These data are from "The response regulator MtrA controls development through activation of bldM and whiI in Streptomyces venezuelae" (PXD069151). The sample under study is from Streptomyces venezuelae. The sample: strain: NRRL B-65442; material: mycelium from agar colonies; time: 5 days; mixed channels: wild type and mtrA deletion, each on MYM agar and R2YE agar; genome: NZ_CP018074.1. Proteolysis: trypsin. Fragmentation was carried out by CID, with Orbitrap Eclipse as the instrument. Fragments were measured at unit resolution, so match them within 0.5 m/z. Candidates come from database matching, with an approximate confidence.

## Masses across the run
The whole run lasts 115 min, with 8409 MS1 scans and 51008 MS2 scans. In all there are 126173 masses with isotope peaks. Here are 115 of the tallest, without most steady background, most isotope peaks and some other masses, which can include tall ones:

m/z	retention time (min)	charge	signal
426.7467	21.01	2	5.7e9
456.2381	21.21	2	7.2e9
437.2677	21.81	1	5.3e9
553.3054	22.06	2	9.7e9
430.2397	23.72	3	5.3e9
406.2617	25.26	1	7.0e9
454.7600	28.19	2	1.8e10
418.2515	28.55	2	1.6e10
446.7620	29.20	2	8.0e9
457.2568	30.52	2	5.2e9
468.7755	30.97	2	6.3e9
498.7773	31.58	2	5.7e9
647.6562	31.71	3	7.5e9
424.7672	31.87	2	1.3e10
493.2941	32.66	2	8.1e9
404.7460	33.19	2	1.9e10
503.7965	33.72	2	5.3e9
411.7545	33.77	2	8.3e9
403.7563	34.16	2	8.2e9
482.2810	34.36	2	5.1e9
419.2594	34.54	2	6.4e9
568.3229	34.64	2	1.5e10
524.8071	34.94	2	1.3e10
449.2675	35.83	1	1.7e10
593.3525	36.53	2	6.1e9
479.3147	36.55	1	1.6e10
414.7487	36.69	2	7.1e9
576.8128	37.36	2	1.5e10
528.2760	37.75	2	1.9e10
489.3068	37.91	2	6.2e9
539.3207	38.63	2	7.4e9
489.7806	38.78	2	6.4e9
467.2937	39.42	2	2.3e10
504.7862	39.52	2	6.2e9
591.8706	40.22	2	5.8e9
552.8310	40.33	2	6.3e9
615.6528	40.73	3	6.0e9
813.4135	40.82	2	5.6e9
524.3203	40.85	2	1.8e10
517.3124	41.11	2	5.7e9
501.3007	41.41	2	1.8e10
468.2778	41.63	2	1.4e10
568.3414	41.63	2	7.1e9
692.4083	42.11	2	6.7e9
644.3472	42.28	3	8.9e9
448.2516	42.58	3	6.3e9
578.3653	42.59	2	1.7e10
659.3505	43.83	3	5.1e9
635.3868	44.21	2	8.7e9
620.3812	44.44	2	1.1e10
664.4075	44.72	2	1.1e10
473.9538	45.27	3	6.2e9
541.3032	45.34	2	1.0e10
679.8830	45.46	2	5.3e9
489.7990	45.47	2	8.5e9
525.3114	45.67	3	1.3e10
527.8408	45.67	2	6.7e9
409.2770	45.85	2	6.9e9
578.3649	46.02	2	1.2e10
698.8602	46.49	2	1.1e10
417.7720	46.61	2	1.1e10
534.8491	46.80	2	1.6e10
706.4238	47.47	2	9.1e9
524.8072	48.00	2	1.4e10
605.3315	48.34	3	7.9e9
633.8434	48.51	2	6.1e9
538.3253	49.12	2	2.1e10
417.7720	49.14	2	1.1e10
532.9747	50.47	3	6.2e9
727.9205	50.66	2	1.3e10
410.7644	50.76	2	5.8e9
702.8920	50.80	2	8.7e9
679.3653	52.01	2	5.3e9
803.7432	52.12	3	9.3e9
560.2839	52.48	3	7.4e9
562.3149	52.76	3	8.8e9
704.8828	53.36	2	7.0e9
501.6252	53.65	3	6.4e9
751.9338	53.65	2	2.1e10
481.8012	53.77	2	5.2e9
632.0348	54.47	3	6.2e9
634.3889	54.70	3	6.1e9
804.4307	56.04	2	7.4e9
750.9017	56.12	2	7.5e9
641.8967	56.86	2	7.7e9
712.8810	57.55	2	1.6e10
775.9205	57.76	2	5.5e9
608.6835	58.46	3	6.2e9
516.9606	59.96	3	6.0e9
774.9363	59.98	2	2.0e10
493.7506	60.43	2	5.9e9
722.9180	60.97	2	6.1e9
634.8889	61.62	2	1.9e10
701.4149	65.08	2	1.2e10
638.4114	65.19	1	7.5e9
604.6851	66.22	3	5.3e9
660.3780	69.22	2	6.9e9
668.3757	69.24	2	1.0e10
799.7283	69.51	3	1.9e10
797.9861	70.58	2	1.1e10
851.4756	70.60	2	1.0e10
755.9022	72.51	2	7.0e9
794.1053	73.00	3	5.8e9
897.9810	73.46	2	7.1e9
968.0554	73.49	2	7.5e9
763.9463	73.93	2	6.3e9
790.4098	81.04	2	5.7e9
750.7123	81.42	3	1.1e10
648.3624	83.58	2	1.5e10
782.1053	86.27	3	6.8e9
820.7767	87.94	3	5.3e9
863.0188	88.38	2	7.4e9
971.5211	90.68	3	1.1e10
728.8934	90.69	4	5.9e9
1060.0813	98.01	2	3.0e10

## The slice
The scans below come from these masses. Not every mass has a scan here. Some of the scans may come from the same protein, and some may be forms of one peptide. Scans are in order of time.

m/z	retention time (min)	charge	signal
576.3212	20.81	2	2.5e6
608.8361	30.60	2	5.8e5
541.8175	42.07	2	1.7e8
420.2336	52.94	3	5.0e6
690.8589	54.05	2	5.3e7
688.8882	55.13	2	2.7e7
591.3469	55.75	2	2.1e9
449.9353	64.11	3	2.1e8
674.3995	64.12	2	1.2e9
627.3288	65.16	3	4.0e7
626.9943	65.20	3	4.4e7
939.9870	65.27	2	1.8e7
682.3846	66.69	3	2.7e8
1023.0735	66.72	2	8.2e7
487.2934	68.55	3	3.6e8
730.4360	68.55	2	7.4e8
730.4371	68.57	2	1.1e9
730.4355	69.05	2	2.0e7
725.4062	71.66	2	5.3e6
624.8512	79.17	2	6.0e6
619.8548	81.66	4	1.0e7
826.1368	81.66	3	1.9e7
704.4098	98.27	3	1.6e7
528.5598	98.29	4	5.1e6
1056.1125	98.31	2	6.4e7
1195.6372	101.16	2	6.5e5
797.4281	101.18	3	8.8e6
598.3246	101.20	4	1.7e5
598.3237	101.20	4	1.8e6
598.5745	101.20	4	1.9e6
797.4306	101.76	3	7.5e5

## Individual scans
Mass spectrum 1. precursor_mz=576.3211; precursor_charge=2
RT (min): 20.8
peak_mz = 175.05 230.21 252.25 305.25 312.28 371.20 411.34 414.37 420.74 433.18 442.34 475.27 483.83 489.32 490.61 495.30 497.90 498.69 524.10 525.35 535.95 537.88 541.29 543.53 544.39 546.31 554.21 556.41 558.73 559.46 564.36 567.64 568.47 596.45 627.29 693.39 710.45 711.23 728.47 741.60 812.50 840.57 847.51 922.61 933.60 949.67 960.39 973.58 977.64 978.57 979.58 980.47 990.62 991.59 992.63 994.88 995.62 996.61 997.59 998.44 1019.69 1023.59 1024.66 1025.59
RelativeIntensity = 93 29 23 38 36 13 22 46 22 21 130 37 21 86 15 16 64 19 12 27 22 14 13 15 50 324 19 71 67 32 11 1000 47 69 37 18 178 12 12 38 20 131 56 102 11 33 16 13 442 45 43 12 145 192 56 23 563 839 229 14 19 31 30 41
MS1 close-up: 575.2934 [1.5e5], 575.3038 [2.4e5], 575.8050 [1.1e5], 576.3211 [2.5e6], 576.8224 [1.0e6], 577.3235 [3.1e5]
Top candidate: [+304.2071]-HNANVHR
Confidence: 99%
Matched peaks: 175.05 (y1 +R), 312.28 (y2 +H), 411.34 (y3 +V), 525.35 (y4 +N), 596.45 (y5 +A), 710.45 (y6 +N), 442.34 (b1 +[+304.2071]-H), 556.41 (b2 +N), 627.29 (b3 +A), 741.60 (b4 +N), 840.57 (b5 +V), 977.64 (b6 +H), 489.32 (b6++), 414.37 (a1), 949.67 (a6), 567.64 (parent-H2O++), 978.57 (b6 iso1)

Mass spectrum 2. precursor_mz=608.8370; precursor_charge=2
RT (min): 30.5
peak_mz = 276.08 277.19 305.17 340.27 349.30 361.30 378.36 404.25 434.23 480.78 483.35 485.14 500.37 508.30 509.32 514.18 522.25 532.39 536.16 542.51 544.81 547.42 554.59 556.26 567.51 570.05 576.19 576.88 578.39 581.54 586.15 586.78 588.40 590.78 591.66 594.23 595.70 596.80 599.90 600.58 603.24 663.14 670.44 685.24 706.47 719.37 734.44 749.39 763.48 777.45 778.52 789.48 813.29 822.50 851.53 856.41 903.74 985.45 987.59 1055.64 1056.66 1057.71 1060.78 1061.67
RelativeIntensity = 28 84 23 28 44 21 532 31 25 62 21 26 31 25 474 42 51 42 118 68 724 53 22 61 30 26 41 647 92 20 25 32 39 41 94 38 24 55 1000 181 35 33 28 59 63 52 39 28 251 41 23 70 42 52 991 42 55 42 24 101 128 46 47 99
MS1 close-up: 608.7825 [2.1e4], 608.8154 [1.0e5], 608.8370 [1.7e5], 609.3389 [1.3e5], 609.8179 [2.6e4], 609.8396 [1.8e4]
Top candidate: no confident match

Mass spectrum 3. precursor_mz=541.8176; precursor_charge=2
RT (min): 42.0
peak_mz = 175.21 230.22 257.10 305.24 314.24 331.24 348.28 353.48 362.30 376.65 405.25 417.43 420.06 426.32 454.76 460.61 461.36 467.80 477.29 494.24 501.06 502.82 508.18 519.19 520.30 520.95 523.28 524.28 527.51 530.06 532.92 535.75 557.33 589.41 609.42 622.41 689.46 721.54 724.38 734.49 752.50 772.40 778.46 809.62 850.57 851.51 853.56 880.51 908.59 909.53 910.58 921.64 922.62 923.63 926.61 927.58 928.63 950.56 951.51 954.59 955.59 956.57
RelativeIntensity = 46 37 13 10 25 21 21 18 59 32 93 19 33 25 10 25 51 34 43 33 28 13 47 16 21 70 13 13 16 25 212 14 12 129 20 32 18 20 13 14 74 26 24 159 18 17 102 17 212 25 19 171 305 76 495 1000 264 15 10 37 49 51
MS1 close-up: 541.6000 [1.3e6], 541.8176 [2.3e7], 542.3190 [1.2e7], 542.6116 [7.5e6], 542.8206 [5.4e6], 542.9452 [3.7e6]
Top candidate: [+304.2071]-GVQYGVR
Confidence: 99%
Matched peaks: 175.21 (y1 +R), 331.24 (y3 +GV), 494.24 (y4 +Y), 622.41 (y5 +Q), 362.30 (b1 +[+304.2071]-G), 461.36 (b2 +V), 589.41 (b3 +Q), 752.50 (b4 +Y), 809.62 (b5 +G), 908.59 (b6 +V), 314.24 (y3-NH3), 477.29 (y4-NH3), 532.92 (parent-H2O++), 909.53 (b6 iso1)

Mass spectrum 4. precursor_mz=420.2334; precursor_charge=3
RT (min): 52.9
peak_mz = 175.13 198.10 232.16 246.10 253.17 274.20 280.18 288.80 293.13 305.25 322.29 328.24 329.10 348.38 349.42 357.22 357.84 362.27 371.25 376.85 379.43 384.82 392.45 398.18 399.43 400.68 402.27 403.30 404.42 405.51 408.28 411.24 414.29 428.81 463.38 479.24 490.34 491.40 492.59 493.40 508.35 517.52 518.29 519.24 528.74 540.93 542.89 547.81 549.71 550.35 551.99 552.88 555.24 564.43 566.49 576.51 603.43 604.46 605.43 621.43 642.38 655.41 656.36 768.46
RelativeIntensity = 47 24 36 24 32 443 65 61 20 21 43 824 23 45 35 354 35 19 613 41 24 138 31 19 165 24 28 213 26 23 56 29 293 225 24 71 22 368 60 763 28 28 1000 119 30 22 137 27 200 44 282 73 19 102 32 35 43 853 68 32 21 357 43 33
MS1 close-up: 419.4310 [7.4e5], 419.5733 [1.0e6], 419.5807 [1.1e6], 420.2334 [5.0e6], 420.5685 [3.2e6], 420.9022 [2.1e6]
Top candidate: [+304.2071]-WLHDEVR
Confidence: 95%
Matched peaks: 175.13 (y1 +R), 274.20 (y2 +V), 403.30 (y3 +E), 518.29 (y4 +D), 655.41 (y5 +H), 328.24 (y5++), 768.46 (y6 +L), 384.82 (y6++), 491.40 (b1 +[+304.2071]-W), 604.46 (b2 +L), 371.25 (b3++ +H), 428.81 (b4++ +D), 493.40 (b5++ +E), 542.89 (b6++ +V), 463.38 (a1), 576.51 (a2), 414.29 (parent-H2O+++), 404.42 (y3 iso1), 492.59 (b1 iso1), 519.24 (y4 iso1), 605.43 (b2 iso1), 656.36 (y5 iso1)

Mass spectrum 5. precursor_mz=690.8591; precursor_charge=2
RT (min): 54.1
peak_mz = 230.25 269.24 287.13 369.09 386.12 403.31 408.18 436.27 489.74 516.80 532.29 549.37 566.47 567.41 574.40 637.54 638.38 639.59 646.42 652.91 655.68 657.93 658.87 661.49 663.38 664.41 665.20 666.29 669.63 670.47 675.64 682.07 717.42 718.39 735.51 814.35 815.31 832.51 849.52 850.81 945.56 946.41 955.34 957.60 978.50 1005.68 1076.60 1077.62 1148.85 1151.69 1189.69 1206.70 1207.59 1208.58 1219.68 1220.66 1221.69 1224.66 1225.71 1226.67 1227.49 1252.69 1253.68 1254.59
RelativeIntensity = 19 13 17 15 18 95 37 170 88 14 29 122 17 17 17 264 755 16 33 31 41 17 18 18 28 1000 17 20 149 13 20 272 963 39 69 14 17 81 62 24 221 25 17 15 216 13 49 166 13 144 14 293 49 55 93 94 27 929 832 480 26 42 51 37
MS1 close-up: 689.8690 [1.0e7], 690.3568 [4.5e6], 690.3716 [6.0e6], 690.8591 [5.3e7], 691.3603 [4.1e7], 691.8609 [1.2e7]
Top candidate: [+304.2071]-MLDANEVER
Confidence: 99%
Matched peaks: 403.31 (y3 +VER), 532.29 (y4 +E), 717.42 (y6 +AN), 945.56 (y8 +LD), 436.27 (b1 +[+304.2071]-M), 549.37 (b2 +L), 664.41 (b3 +D), 735.51 (b4 +A), 849.52 (b5 +N), 978.50 (b6 +E), 1077.62 (b7 +V), 1206.70 (b8 +E), 832.51 (y7 or b5-NH3), 682.07 (parent-H2O++), 718.39 (y6 iso1), 946.41 (y8 iso1), 1207.59 (b8 iso1)

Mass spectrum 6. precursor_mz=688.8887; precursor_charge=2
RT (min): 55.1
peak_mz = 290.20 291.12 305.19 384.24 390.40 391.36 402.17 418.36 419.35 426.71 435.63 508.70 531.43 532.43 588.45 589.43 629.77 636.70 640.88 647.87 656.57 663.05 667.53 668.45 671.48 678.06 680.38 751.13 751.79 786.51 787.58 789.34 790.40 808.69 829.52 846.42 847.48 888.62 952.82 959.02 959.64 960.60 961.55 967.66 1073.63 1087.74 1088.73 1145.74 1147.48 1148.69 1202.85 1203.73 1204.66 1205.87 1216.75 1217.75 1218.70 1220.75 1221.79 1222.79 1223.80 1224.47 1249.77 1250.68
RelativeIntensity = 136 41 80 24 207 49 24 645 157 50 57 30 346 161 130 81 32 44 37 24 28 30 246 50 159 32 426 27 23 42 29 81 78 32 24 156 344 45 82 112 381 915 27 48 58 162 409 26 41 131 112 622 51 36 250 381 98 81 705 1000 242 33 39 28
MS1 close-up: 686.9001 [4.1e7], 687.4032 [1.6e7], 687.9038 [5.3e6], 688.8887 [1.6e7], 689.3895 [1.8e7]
Top candidate: [+304.2071]-IIGPTTAEDR
Confidence: 90%
Matched peaks: 290.20 (y2 +DR), 789.34 (y7), 846.42 (y8 +G), 959.64 (y9 +I), 418.36 (b1 +[+304.2071]-I), 531.43 (b2 +I), 588.45 (b3 +G), 786.51 (b5 +PT), 1087.74 (b8 +TAE), 1202.85 (b9 +D), 402.17 (y3-NH3), 829.52 (y8-NH3), 667.53 (b4-H2O), 390.40 (a1), 680.38 (parent-H2O++), 532.43 (b2 iso1), 668.45 (b4-H2O iso1)

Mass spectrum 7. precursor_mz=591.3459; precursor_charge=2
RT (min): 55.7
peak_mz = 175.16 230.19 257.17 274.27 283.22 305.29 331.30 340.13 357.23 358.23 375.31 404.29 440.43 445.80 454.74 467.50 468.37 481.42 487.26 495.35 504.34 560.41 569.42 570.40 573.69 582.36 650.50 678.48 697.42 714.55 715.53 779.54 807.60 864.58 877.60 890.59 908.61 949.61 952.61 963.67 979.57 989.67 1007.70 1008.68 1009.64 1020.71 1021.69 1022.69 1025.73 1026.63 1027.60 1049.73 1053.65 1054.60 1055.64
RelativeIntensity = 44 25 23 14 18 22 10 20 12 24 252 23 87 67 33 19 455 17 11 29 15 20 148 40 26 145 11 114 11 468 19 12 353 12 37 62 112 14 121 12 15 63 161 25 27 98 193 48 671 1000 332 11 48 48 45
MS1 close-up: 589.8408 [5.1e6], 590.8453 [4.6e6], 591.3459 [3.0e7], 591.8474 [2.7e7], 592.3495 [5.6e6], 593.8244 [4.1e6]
Top candidate: [+304.2071]-YPIETVR
Confidence: 80%
Runners-up: none of these (prob. 20%)
Matched peaks: 175.16 (y1 +R), 274.27 (y2 +V), 375.31 (y3 +T), 714.55 (y6 +PIE), 468.37 (b1 +[+304.2071]-Y), 678.48 (b3 +PI), 807.60 (b4 +E), 908.61 (b5 +T), 1007.70 (b6 +V), 257.17 (y2-NH3), 890.59 (b5-H2O), 989.67 (b6-H2O), 440.43 (a1), 650.50 (a3), 582.36 (parent-H2O++), 715.53 (y6 iso1), 1008.68 (b6 iso1)

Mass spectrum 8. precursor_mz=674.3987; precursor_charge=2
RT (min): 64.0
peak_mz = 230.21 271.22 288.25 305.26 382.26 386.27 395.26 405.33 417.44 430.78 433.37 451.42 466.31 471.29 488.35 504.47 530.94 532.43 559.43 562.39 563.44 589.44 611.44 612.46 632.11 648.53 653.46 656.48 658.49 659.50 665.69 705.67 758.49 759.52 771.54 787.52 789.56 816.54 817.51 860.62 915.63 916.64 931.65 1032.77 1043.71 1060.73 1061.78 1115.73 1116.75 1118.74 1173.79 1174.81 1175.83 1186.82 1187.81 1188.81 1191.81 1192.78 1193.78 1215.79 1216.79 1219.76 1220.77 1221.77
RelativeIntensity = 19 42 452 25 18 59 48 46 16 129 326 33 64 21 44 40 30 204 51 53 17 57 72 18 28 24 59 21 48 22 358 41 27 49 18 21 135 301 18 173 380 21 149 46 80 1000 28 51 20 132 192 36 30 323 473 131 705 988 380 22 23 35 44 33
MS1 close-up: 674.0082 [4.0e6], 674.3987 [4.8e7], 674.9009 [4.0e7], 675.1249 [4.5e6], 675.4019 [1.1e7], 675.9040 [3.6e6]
Top candidate: [+304.2071]-QVGSLAAELR
Confidence: 99%
Matched peaks: 288.25 (y2 +LR), 488.35 (y4 +AE), 559.43 (y5 +A), 759.52 (y7 +SL), 816.54 (y8 +G), 915.63 (y9 +V), 433.37 (b1 +[+304.2071]-Q), 532.43 (b2 +V), 589.44 (b3 +G), 789.56 (b5 +SL), 860.62 (b6 +A), 931.65 (b7 +A), 1060.73 (b8 +E), 1173.79 (b9 +L), 471.29 (y4-NH3), 658.49 (b4-H2O), 771.54 (b5-H2O), 1043.71 (b8-NH3), 405.33 (a1), 504.47 (a2), 648.53 (a4), 1032.77 (a8), 665.69 (parent-H2O++), 817.51 (y8 iso1), 916.64 (y9 iso1), 1061.78 (b8 iso1), 1174.81 (b9 iso1)

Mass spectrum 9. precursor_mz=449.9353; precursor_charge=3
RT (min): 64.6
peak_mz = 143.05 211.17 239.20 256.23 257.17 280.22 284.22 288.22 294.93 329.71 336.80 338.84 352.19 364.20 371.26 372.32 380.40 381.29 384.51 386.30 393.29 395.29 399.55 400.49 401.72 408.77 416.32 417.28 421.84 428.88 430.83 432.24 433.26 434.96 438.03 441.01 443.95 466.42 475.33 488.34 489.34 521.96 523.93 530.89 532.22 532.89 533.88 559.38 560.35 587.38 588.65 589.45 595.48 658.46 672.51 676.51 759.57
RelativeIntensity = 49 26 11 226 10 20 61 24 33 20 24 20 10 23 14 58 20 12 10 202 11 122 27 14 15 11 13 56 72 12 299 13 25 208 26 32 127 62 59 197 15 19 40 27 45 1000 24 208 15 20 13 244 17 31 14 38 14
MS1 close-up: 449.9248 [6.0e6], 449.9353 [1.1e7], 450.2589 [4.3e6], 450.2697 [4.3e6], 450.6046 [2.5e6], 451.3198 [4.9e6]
The same neutral mass as scan 8, at another charge. The peaks in common include that scan's b1, b3, y2, y4 and y5.
Top candidate: [+304.2071]-QVGSLAAELR
Confidence: 99%
Matched peaks: 288.22 (y2 +LR), 417.28 (y3 +E), 488.34 (y4 +A), 559.38 (y5 +A), 280.22 (y5++), 336.80 (y6++ +L), 433.26 (b1 +[+304.2071]-Q), 589.45 (b3 +VG), 676.51 (b4 +S), 395.29 (b5++ +L), 430.83 (b6++ +A), 466.42 (b7++ +A), 530.89 (b8++ +E), 587.38 (b9++ +L), 658.46 (b4-H2O), 386.30 (b5-H2O++), 421.84 (b6-H2O++), 443.95 (parent-H2O+++), 489.34 (y4 iso1), 560.35 (y5 iso1)

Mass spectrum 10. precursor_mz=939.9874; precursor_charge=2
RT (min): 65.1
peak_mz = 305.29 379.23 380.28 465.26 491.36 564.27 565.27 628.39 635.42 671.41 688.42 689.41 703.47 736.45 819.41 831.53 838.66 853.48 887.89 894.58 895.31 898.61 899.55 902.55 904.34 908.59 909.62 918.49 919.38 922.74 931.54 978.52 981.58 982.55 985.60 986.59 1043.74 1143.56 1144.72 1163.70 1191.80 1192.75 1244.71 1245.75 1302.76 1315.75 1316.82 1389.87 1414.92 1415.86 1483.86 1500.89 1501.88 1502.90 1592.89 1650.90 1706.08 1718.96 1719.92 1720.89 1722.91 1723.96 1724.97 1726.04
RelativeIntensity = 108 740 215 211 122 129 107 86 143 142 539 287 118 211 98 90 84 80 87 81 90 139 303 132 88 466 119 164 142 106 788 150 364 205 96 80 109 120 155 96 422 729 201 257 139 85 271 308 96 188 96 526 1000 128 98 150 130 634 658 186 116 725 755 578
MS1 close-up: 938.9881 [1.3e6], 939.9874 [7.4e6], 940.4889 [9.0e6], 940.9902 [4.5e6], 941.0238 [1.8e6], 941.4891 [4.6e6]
Top candidate: [+304.2071]-C[+57.0215]VATTGSPLPPDGFR
Confidence: 99%
Matched peaks: 379.23 (y3 +GFR), 688.42 (y6 +PPD), 898.61 (y8 +PL), 985.60 (y9 +S), 1143.56 (y11 +TG), 1244.71 (y12 +T), 1315.75 (y13 +A), 1414.92 (y14 +V), 465.26 (b1 +[+304.2071]-C[+57.0215]), 564.27 (b2 +V), 635.42 (b3 +A), 736.45 (b4 +T), 894.58 (b6 +TG), 981.58 (b7 +S), 1191.80 (b9 +PL), 1500.89 (b12 +PPD), 305.29 (y2-NH3), 671.41 (y6-NH3), 819.41 (b5-H2O), 1163.70 (a9), 380.28 (y3 iso1), 689.41 (y6 iso1), 982.55 (b7 iso1)

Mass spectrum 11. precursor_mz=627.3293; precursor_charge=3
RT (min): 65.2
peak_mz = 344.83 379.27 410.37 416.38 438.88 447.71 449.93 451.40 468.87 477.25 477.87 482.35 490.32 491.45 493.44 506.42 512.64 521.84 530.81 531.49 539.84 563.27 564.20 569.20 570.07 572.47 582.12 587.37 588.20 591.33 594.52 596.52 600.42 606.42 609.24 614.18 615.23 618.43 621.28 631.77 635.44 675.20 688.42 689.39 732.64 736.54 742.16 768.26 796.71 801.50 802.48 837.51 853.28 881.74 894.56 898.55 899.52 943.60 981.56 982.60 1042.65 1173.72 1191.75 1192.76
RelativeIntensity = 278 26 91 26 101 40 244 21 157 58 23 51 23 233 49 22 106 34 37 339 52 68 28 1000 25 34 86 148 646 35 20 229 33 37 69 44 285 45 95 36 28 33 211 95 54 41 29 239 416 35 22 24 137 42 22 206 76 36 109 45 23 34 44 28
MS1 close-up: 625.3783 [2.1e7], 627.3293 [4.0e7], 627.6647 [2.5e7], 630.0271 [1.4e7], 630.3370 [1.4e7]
Top candidate: [+304.2071]-C[+57.0215]VATTGSPLPPDGFR at M+1
Confidence: 99%
Matched peaks: 379.27 (y3 +GFR), 591.33 (y5 +PD), 688.42 (y6 +P), 344.83 (y6++), 801.50 (y7 +L), 898.55 (y8 +P), 449.93 (y8++), 493.44 (y9++ +S), 1042.65 (y10 +G), 521.84 (y10++), 572.47 (y11++ +T), 635.44 (b3 +[+304.2071]-C[+57.0215]VA), 736.54 (b4 +T), 837.51 (b5 +T), 894.56 (b6 +G), 981.56 (b7 +S), 491.45 (b7++), 539.84 (b8++ +P), 1191.75 (b9 +L), 596.52 (b9++), 853.28 (b14++), 477.25 (y4-NH3), 1173.72 (b9-H2O), 587.37 (b9-H2O++), 621.28 (parent-H2O+++), 689.39 (y6 iso1), 802.48 (y7 iso1), 899.52 (y8 iso1), 982.60 (b7 iso1), 1192.76 (b9 iso1)

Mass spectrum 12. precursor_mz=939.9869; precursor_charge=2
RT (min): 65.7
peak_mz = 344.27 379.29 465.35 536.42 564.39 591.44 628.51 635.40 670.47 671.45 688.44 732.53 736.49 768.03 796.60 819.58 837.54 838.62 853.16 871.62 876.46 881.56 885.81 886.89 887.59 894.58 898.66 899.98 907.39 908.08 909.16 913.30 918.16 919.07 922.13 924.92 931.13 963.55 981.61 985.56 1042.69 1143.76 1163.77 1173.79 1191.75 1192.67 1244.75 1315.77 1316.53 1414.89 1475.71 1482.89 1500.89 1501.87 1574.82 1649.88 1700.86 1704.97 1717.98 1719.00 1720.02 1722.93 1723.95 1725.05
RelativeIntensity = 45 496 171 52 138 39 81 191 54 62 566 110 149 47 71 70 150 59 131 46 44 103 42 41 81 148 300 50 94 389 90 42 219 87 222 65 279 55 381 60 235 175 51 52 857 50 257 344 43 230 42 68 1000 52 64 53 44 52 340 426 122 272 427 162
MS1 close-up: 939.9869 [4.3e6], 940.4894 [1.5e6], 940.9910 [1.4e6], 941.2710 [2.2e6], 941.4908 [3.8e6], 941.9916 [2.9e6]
The same precursor as scan 10. The peaks in common include scan 10's y3, y6, y8, y9, y11, y12, y13 and y14.
Top candidate: [+304.2071]-C[+57.0215]VATTGSPLPPDGFR
Confidence: 99%
Matched peaks: 379.29 (y3 +GFR), 591.44 (y5 +PD), 688.44 (y6 +P), 898.66 (y8 +PL), 985.56 (y9 +S), 1042.69 (y10 +G), 1143.76 (y11 +T), 1244.75 (y12 +T), 1315.77 (y13 +A), 1414.89 (y14 +V), 465.35 (b1 +[+304.2071]-C[+57.0215]), 564.39 (b2 +V), 635.40 (b3 +A), 736.49 (b4 +T), 837.54 (b5 +T), 894.58 (b6 +G), 981.61 (b7 +S), 1191.75 (b9 +PL), 1500.89 (b12 +PPD), 1704.97 (b14 +GF), 670.47 (y6-H2O), 671.45 (y6-NH3), 881.56 (y8-NH3), 819.58 (b5-H2O), 876.46 (b6-H2O), 963.55 (b7-H2O), 1173.79 (b9-H2O), 1482.89 (b12-H2O), 536.42 (a2), 1163.77 (a9), 931.13 (parent-H2O++), 838.62 (b5 iso1), 1192.67 (b9 iso1), 1501.87 (b12 iso1)

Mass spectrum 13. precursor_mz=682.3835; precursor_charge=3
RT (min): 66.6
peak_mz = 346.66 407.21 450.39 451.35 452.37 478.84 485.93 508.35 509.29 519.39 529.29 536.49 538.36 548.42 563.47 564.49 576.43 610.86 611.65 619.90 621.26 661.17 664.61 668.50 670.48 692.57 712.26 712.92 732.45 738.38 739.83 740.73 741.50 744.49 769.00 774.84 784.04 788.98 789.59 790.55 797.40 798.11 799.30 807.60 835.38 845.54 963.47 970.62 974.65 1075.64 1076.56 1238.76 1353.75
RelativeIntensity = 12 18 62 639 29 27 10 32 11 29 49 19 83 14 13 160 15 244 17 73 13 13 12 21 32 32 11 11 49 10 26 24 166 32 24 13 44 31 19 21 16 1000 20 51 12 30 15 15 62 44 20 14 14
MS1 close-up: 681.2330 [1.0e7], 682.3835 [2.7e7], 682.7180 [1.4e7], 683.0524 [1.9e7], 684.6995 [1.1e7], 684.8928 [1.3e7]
Top candidate: [+304.2071]-TLGPATETYDQIK[+304.2071]
Confidence: 99%
Matched peaks: 451.35 (y1 +K[+304.2071]), 564.49 (y2 +I), 692.57 (y3 +Q), 807.60 (y4 +D), 519.39 (b2 +[+304.2071]-TL), 576.43 (b3 +G), 744.49 (b5 +PA), 845.54 (b6 +T), 974.65 (b7 +E), 1075.64 (b8 +T), 538.36 (b8++), 619.90 (b9++ +Y), 1353.75 (b10 +D), 741.50 (b11++ +Q), 798.11 (b12++ +I), 790.55 (y4-NH3), 478.84 (b7-H2O++), 529.29 (b8-H2O++), 610.86 (b9-H2O++), 668.50 (b10-H2O++), 732.45 (b11-H2O++), 788.98 (b12-H2O++), 452.37 (y1 iso1), 1076.56 (b8 iso1)

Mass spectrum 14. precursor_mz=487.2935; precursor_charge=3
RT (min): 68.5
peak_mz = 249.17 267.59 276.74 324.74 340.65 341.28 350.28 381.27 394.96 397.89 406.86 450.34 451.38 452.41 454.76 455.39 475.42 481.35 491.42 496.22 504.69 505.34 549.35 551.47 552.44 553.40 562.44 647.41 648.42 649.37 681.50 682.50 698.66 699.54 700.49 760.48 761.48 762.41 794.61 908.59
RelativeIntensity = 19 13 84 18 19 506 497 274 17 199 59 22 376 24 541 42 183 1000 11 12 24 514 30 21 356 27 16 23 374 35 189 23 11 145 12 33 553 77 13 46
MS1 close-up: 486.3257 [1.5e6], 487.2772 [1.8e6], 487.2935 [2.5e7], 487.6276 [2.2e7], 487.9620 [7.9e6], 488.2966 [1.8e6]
Top candidate: [+304.2071]-DEVIFTK[+304.2071]
Confidence: 99%
Matched peaks: 451.38 (y1 +K[+304.2071]), 552.44 (y2 +T), 276.74 (y2++), 699.54 (y3 +F), 350.28 (y3++), 406.86 (y4++ +I), 549.35 (b2 +[+304.2071]-DE), 648.42 (b3 +V), 761.48 (b4 +I), 381.27 (b4++), 908.59 (b5 +F), 454.76 (b5++), 505.34 (b6++ +T), 681.50 (y3-H2O), 397.89 (y4-H2O++), 481.35 (parent-H2O+++), 452.41 (y1 iso1), 553.40 (y2 iso1), 649.37 (b3 iso1), 700.49 (y3 iso1), 762.41 (b4 iso1)

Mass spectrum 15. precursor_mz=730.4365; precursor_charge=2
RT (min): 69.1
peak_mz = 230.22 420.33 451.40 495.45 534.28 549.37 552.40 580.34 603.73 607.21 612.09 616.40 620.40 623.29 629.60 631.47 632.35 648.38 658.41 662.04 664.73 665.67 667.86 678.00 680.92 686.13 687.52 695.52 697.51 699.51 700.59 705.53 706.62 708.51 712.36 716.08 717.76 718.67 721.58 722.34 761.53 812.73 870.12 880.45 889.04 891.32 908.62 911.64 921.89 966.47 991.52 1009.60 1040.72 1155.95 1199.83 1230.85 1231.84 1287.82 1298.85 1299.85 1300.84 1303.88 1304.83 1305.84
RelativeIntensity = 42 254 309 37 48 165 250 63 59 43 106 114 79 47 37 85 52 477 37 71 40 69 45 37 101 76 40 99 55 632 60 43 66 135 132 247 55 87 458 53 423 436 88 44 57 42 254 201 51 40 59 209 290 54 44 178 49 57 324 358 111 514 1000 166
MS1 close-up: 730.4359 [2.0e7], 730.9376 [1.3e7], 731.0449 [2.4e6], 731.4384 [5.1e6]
Same neutral mass as scan 14, in a different charge state. Shared peaks include that scan's b2, b3, b4, b5, y1, y2 and y3.
Top candidate: [+304.2071]-DEVIFTK[+304.2071]
Confidence: 99%
Matched peaks: 451.40 (y1 +K[+304.2071]), 552.40 (y2 +T), 699.51 (y3 +F), 812.73 (y4 +I), 911.64 (y5 +V), 1040.72 (y6 +E), 420.33 (b1 +[+304.2071]-D), 549.37 (b2 +E), 648.38 (b3 +V), 761.53 (b4 +I), 908.62 (b5 +F), 1009.60 (b6 +T), 620.40 (a3), 721.58 (parent-H2O++), 700.59 (y3 iso1)

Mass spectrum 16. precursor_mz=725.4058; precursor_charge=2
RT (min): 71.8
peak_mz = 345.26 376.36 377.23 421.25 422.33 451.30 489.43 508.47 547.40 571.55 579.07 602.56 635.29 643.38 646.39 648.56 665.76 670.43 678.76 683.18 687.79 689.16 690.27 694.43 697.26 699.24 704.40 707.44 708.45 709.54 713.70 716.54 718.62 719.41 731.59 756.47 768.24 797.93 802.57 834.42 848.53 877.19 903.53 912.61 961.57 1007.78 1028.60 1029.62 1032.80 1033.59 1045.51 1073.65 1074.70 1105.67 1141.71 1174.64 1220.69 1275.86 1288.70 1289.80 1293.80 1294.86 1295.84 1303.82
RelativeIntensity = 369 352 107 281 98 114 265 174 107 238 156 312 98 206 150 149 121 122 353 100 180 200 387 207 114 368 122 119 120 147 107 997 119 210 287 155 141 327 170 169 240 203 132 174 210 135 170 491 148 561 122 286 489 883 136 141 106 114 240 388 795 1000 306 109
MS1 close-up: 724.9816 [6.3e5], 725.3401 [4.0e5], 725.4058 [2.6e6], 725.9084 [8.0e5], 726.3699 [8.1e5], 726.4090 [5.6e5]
Top candidate: [+304.2071]-ALIEAGMDVAR
Confidence: 99%
Matched peaks: 345.26 (y3 +VAR), 719.41 (y7), 848.53 (y8 +E), 961.57 (y9 +I), 1074.70 (y10 +L), 376.36 (b1 +[+304.2071]-A), 489.43 (b2 +L), 602.56 (b3 +I), 731.59 (b4 +E), 802.57 (b5 +A), 1105.67 (b8 +GMD), 1275.86 (b10 +VA), 716.54 (parent-H2O++), 377.23 (b1 iso1)

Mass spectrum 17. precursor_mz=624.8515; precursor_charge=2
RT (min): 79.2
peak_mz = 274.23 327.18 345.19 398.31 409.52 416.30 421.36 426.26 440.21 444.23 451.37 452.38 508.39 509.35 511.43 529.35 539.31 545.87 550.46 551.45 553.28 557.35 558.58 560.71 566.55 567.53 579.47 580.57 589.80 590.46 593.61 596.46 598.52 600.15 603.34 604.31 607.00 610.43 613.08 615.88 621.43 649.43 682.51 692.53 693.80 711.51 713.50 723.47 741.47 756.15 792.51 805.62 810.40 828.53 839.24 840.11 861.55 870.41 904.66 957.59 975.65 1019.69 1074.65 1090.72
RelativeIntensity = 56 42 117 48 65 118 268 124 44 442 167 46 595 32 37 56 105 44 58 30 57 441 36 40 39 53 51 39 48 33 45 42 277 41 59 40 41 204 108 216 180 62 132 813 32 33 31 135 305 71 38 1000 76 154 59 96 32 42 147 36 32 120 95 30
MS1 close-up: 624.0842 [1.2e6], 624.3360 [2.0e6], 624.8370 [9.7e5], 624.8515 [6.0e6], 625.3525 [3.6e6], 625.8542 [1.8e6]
Top candidate: TGADVIALSFVR
Confidence: 99%
Matched peaks: 274.23 (y2 +VR), 421.36 (y3 +F), 508.39 (y4 +S), 621.43 (y5 +L), 692.53 (y6 +A), 805.62 (y7 +I), 904.66 (y8 +V), 1019.69 (y9 +D), 1090.72 (y10 +A), 545.87 (y10++), 345.19 (b4), 444.23 (b5 +V), 557.35 (b6 +I), 741.47 (b8 +AL), 828.53 (b9 +S), 975.65 (b10 +F), 1074.65 (b11 +V), 603.34 (y5-H2O), 327.18 (b4-H2O), 426.26 (b5-H2O), 539.31 (b6-H2O), 610.43 (b7-H2O), 723.47 (b8-H2O), 957.59 (b10-H2O), 416.30 (a5), 529.35 (a6), 713.50 (a8), 615.88 (parent-H2O++), 509.35 (y4 iso1)

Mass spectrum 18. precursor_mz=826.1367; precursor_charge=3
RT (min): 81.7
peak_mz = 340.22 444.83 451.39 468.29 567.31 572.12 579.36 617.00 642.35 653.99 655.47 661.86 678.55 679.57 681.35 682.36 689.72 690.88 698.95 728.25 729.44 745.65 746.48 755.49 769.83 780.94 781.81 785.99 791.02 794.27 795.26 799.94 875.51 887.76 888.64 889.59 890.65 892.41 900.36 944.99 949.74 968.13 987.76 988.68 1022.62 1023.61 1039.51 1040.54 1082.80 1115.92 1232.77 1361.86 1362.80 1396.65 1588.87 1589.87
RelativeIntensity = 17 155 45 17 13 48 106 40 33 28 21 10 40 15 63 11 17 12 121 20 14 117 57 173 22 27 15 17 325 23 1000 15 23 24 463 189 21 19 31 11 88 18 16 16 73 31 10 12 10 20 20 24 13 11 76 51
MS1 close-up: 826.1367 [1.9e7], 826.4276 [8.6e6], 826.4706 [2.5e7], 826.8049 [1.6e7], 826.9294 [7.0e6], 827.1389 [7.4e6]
Top candidate: [+304.2071]-GDLGVEM[+15.9949]PLEQVPIVQK[+304.2071]
Confidence: 99%
Matched peaks: 451.39 (y1 +K[+304.2071]), 579.36 (y2 +Q), 678.55 (y3 +V), 888.64 (y5 +PI), 444.83 (y5++), 875.51 (b6), 1022.62 (b7 +M[+15.9949]), 617.00 (b9++ +PL), 1361.86 (b10 +E), 681.35 (b10++), 745.65 (b11++ +Q), 1588.87 (b12 +V), 795.26 (b12++), 949.74 (b15++ +PIV), 679.57 (y3 iso1), 889.59 (y5 iso1), 1023.61 (b7 iso1), 1362.80 (b10 iso1), 1589.87 (b12 iso1)

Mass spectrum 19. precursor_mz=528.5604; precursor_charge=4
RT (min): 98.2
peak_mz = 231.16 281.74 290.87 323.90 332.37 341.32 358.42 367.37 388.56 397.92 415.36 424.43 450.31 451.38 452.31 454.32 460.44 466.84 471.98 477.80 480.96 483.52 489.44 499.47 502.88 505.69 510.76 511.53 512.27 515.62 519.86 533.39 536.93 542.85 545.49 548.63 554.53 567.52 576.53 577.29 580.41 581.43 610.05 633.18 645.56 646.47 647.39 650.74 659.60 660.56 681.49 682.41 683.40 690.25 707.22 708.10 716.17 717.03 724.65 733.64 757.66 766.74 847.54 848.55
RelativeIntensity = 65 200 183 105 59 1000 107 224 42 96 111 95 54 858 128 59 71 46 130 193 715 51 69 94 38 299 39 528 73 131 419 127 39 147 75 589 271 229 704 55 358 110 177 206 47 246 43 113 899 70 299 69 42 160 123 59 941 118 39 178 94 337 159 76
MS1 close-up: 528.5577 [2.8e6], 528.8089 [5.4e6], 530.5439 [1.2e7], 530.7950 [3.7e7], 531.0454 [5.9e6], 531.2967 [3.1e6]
Top candidate: [+304.2071]-LDLSNIEEVITEK[+304.2071]
Confidence: 90%
Matched peaks: 451.38 (y1 +K[+304.2071]), 580.41 (y2 +E), 290.87 (y2++), 681.49 (y3 +T), 341.32 (y3++), 397.92 (y4++ +I), 576.53 (y7++ +EEV), 633.18 (y8++ +I), 690.25 (y9++ +N), 733.64 (y10++ +S), 533.39 (b2 +[+304.2071]-LD), 646.47 (b3 +L), 480.96 (b6++ +SNI), 545.49 (b7++ +E), 610.05 (b8++ +E), 659.60 (b9++ +V), 716.17 (b10++ +I), 766.74 (b11++ +T), 502.88 (y6-H2O++), 567.52 (y7-H2O++), 471.98 (b6-H2O++), 757.66 (b11-H2O++), 847.54 (b5 or y12++), 452.31 (y1 iso1), 581.43 (y2 iso1), 647.39 (b3 iso1), 682.41 (y3 iso1)

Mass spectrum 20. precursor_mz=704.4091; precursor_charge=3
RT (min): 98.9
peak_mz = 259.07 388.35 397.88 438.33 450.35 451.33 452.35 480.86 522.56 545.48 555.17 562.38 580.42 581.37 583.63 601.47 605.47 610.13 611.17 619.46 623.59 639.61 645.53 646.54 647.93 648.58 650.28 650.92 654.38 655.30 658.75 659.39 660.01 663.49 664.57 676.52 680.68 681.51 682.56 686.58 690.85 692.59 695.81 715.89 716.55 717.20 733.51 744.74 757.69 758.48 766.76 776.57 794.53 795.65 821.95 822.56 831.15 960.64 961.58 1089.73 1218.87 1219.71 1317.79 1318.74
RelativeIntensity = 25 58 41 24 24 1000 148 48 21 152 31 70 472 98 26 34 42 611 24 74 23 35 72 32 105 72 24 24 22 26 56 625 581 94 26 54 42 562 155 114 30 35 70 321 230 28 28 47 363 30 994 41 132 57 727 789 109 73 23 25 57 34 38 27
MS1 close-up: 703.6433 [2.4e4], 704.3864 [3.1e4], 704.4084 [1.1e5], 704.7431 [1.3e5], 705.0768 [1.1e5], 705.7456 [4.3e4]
The same neutral mass as scan 19, in a different charge state. The peaks in common include that scan's b8++, b9++, b10++, b11++, y1, y2, y3 and y4++.
Top candidate: [+304.2071]-LDLSNIEEVITEK[+304.2071]
Confidence: 99%
Matched peaks: 451.33 (y1 +K[+304.2071]), 580.42 (y2 +E), 681.51 (y3 +T), 794.53 (y4 +I), 397.88 (y4++), 960.64 (b6), 480.86 (b6++), 1089.73 (b7 +E), 545.48 (b7++), 610.13 (b8++ +E), 1317.79 (b9 +V), 659.39 (b9++), 715.89 (b10++ +I), 766.76 (b11++ +T), 831.15 (b12++ +E), 562.38 (y2-H2O), 663.49 (y3-H2O), 776.57 (y4-H2O), 757.69 (b11-H2O++), 821.95 (b12-H2O++), 452.35 (y1 iso1), 581.37 (y2 iso1), 664.57 (y3-H2O iso1), 682.56 (y3 iso1), 795.65 (y4 iso1), 961.58 (b6 iso1), 1318.74 (b9 iso1)

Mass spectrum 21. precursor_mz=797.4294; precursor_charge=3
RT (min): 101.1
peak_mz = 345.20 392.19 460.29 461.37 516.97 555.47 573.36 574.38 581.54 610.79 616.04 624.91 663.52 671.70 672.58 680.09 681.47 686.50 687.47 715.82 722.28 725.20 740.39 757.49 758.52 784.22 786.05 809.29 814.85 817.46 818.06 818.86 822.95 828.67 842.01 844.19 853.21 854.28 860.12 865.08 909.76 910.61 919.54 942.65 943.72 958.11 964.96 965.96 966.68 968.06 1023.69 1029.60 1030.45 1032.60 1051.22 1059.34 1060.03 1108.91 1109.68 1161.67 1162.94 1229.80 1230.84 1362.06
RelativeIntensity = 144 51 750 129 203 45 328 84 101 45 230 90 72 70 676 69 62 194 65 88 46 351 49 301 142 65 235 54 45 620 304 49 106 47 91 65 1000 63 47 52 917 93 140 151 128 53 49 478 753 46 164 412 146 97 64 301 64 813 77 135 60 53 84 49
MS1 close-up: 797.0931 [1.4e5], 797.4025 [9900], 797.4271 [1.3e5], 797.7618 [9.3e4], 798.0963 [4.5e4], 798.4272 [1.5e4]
Top candidate: [+304.2071]-SPEDSVLESLSNAALLDAVR
Confidence: 99%
Matched peaks: 345.20 (y3 +AVR), 460.29 (y4 +D), 573.36 (y5 +L), 686.50 (y6 +L), 757.49 (y7 +A), 828.67 (y8 +A), 942.65 (y9 +N), 1029.60 (y10 +S), 1229.80 (y12 +SL), 680.09 (y13++ +E), 786.05 (y15++ +VL), 392.19 (b1 +[+304.2071]-S), 919.54 (b6), 1032.60 (b7 +L), 516.97 (b7++), 1161.67 (b8 +E), 581.54 (b8++), 624.91 (b9++ +S), 681.47 (b10++ +L), 725.20 (b11++ +S), 817.46 (b13++ +NA), 853.21 (b14++ +A), 909.76 (b15++ +L), 965.96 (b16++ +L), 1023.69 (b17++ +D), 1059.34 (b18++ +A), 1108.91 (b19++ +V), 740.39 (y7-NH3), 672.58 (b10-H2O++), 715.82 (b11-H2O++), 574.38 (y5 iso1), 687.47 (y6 iso1), 758.52 (y7 iso1), 1030.45 (y10 iso1)

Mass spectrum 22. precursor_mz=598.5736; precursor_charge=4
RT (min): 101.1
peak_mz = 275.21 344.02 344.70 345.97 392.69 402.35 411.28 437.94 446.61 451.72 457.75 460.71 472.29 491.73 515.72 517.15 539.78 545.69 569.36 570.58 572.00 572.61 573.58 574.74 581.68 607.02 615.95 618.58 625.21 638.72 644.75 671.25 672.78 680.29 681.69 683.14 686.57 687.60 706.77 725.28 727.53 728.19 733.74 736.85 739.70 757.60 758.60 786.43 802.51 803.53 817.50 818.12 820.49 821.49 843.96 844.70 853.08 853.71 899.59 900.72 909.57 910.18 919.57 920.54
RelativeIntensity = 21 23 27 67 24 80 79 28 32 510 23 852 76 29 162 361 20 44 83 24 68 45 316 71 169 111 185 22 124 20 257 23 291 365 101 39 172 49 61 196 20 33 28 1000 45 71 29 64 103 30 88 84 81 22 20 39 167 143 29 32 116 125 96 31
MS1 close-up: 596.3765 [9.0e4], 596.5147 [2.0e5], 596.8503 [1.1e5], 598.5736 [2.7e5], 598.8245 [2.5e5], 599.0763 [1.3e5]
Top candidate: [+304.2071]-SPEDSVLESLSNAALLDAVR at M+1
Confidence: 95%
Matched peaks: 573.58 (y5), 686.57 (y6 +L), 757.60 (y7 +A), 515.72 (y10++ +SNA), 572.00 (y11++ +L), 680.29 (y13++ +ES), 736.85 (y14++ +L), 618.58 (b3 +[+304.2071]-SPE), 820.49 (b5 +DS), 919.57 (b6 +V), 517.15 (b7++ +L), 581.68 (b8++ +E), 625.21 (b9++ +S), 681.69 (b10++ +L), 725.28 (b11++ +S), 817.50 (b13++ +NA), 853.08 (b14++ +A), 909.57 (b15++ +L), 802.51 (b5-H2O), 672.78 (b10-H2O++), 460.71 (y4 or b6++), 574.74 (y5 iso1), 687.60 (y6 iso1), 758.60 (y7 iso1), 803.53 (b5-H2O iso1), 821.49 (b5 iso1), 920.54 (b6 iso1)

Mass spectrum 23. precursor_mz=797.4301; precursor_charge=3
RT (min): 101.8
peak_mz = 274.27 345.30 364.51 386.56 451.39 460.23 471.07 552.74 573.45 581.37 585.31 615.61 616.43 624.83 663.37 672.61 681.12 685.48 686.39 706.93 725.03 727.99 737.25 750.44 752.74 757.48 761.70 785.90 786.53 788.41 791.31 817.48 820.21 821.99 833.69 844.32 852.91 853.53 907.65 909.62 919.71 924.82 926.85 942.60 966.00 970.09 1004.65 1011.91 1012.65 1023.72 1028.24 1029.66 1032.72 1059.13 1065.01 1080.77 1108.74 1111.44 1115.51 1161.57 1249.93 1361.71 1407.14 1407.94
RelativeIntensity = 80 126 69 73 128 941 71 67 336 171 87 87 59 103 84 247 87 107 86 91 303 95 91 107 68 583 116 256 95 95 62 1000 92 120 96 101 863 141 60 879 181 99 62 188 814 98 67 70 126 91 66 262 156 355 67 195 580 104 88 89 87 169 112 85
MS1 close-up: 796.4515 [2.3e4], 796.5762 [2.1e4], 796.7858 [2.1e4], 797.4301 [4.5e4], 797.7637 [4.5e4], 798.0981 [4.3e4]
Same precursor as scan 21. The peaks in common include scan 21's b19++, y3, y4, y5, y7, y9, y10 and y15++.
Top candidate: [+304.2071]-SPEDSVLESLSNAALLDAVR
Confidence: 99%
Matched peaks: 274.27 (y2 +VR), 345.30 (y3 +A), 460.23 (y4 +D), 573.45 (y5 +L), 757.48 (y7 +AL), 942.60 (y9 +NA), 1029.66 (y10 +S), 615.61 (y12++ +SL), 785.90 (y15++ +VLE), 919.71 (b6), 1032.72 (b7 +L), 1161.57 (b8 +E), 1361.71 (b10 +SL), 725.03 (b11++ +S), 817.48 (b13++ +NA), 852.91 (b14++ +A), 909.62 (b15++ +L), 966.00 (b16++ +L), 1023.72 (b17++ +D), 1059.13 (b18++ +A), 1108.74 (b19++ +V), 1012.65 (y10-NH3), 672.61 (b10-H2O++), 364.51 (a1), 1004.65 (a7)

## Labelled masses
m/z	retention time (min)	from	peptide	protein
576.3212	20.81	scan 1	[+304.2071]-HNANVHR	cysteine desulfurase (A0A5P2AZB7)
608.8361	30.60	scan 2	not assigned	-
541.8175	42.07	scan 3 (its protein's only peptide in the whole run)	[+304.2071]-GVQYGVR	glyA (rests on one peptide)
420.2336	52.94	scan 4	[+304.2071]-WLHDEVR	Acetoacetate--CoA ligase (A0A5P2AYK0)
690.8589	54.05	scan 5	[+304.2071]-MLDANEVER	RNA polymerase subunit sigma-24 (A0A5P2ATB4)
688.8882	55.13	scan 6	[+304.2071]-IIGPTTAEDR	cysteine desulfurase (A0A5P2AZB7)
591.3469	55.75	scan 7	[+304.2071]-YPIETVR (uncertain)	pyk, if the peptide is right
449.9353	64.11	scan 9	[+304.2071]-QVGSLAAELR	Acetoacetate--CoA ligase (A0A5P2AYK0)
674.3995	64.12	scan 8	[+304.2071]-QVGSLAAELR	Acetoacetate--CoA ligase (A0A5P2AYK0)
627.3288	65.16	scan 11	[+304.2071]-C[+57.0215]VATTGSPLPPDGFR at M+1	Acetoacetate--CoA ligase (A0A5P2AYK0)
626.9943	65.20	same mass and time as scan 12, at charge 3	[+304.2071]-C[+57.0215]VATTGSPLPPDGFR	Acetoacetate--CoA ligase (A0A5P2AYK0)
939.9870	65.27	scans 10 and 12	[+304.2071]-C[+57.0215]VATTGSPLPPDGFR	Acetoacetate--CoA ligase (A0A5P2AYK0)
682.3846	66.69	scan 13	[+304.2071]-TLGPATETYDQIK[+304.2071]	pyk
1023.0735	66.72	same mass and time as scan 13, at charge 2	[+304.2071]-TLGPATETYDQIK[+304.2071]	pyk
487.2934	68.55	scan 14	[+304.2071]-DEVIFTK[+304.2071]	cysteine desulfurase (A0A5P2AZB7)
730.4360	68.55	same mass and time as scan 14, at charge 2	[+304.2071]-DEVIFTK[+304.2071]	cysteine desulfurase (A0A5P2AZB7)
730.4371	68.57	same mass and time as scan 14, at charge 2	[+304.2071]-DEVIFTK[+304.2071]	cysteine desulfurase (A0A5P2AZB7)
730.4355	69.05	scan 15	[+304.2071]-DEVIFTK[+304.2071]	cysteine desulfurase (A0A5P2AZB7)
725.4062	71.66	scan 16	[+304.2071]-ALIEAGMDVAR	pyk
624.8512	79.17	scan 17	TGADVIALSFVR	pyk
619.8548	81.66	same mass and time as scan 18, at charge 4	[+304.2071]-GDLGVEM[+15.9949]PLEQVPIVQK[+304.2071]	pyk
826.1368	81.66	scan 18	[+304.2071]-GDLGVEM[+15.9949]PLEQVPIVQK[+304.2071]	pyk
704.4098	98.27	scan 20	[+304.2071]-LDLSNIEEVITEK[+304.2071]	cysteine desulfurase (A0A5P2AZB7)
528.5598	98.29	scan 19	[+304.2071]-LDLSNIEEVITEK[+304.2071]	cysteine desulfurase (A0A5P2AZB7)
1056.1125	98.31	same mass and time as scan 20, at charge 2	[+304.2071]-LDLSNIEEVITEK[+304.2071]	cysteine desulfurase (A0A5P2AZB7)
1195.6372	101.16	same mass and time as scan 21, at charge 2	[+304.2071]-SPEDSVLESLSNAALLDAVR	RNA polymerase subunit sigma-24 (A0A5P2ATB4)
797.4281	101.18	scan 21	[+304.2071]-SPEDSVLESLSNAALLDAVR	RNA polymerase subunit sigma-24 (A0A5P2ATB4)
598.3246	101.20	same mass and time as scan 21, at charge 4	[+304.2071]-SPEDSVLESLSNAALLDAVR	RNA polymerase subunit sigma-24 (A0A5P2ATB4)
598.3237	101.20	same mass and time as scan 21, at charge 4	[+304.2071]-SPEDSVLESLSNAALLDAVR	RNA polymerase subunit sigma-24 (A0A5P2ATB4)
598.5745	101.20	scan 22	[+304.2071]-SPEDSVLESLSNAALLDAVR at M+1	RNA polymerase subunit sigma-24 (A0A5P2ATB4)
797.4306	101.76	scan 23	[+304.2071]-SPEDSVLESLSNAALLDAVR	RNA polymerase subunit sigma-24 (A0A5P2ATB4)

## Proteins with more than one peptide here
- Scans 1, 6, 14, 15, 19 and 20: 4 peptides of cysteine desulfurase (DEJ46_30275, A0A5P2AZB7). These scans cover residues 60-66, 96-102, 166-178 and 338-347 of its 422 residues.
- Scans 4, 8, 9, 10, 11 and 12: 3 peptides of Acetoacetate--CoA ligase (DEJ46_33125, A0A5P2AYK0). These scans cover residues 130-139 and 388-409 of its 656 residues.
- Scans 5, 21, 22 and 23: 2 peptides of RNA polymerase subunit sigma-24 (DEJ46_22510, A0A5P2ATB4). These scans cover residues 181-209 of its 263 residues.
- Scans 13, 16, 17 and 18: 4 peptides of Pyruvate kinase (pyk, A0A5P2B391). These scans cover residues 9-32, 182-193 and 242-258 of its 475 residues. Scan 7 may belong here too.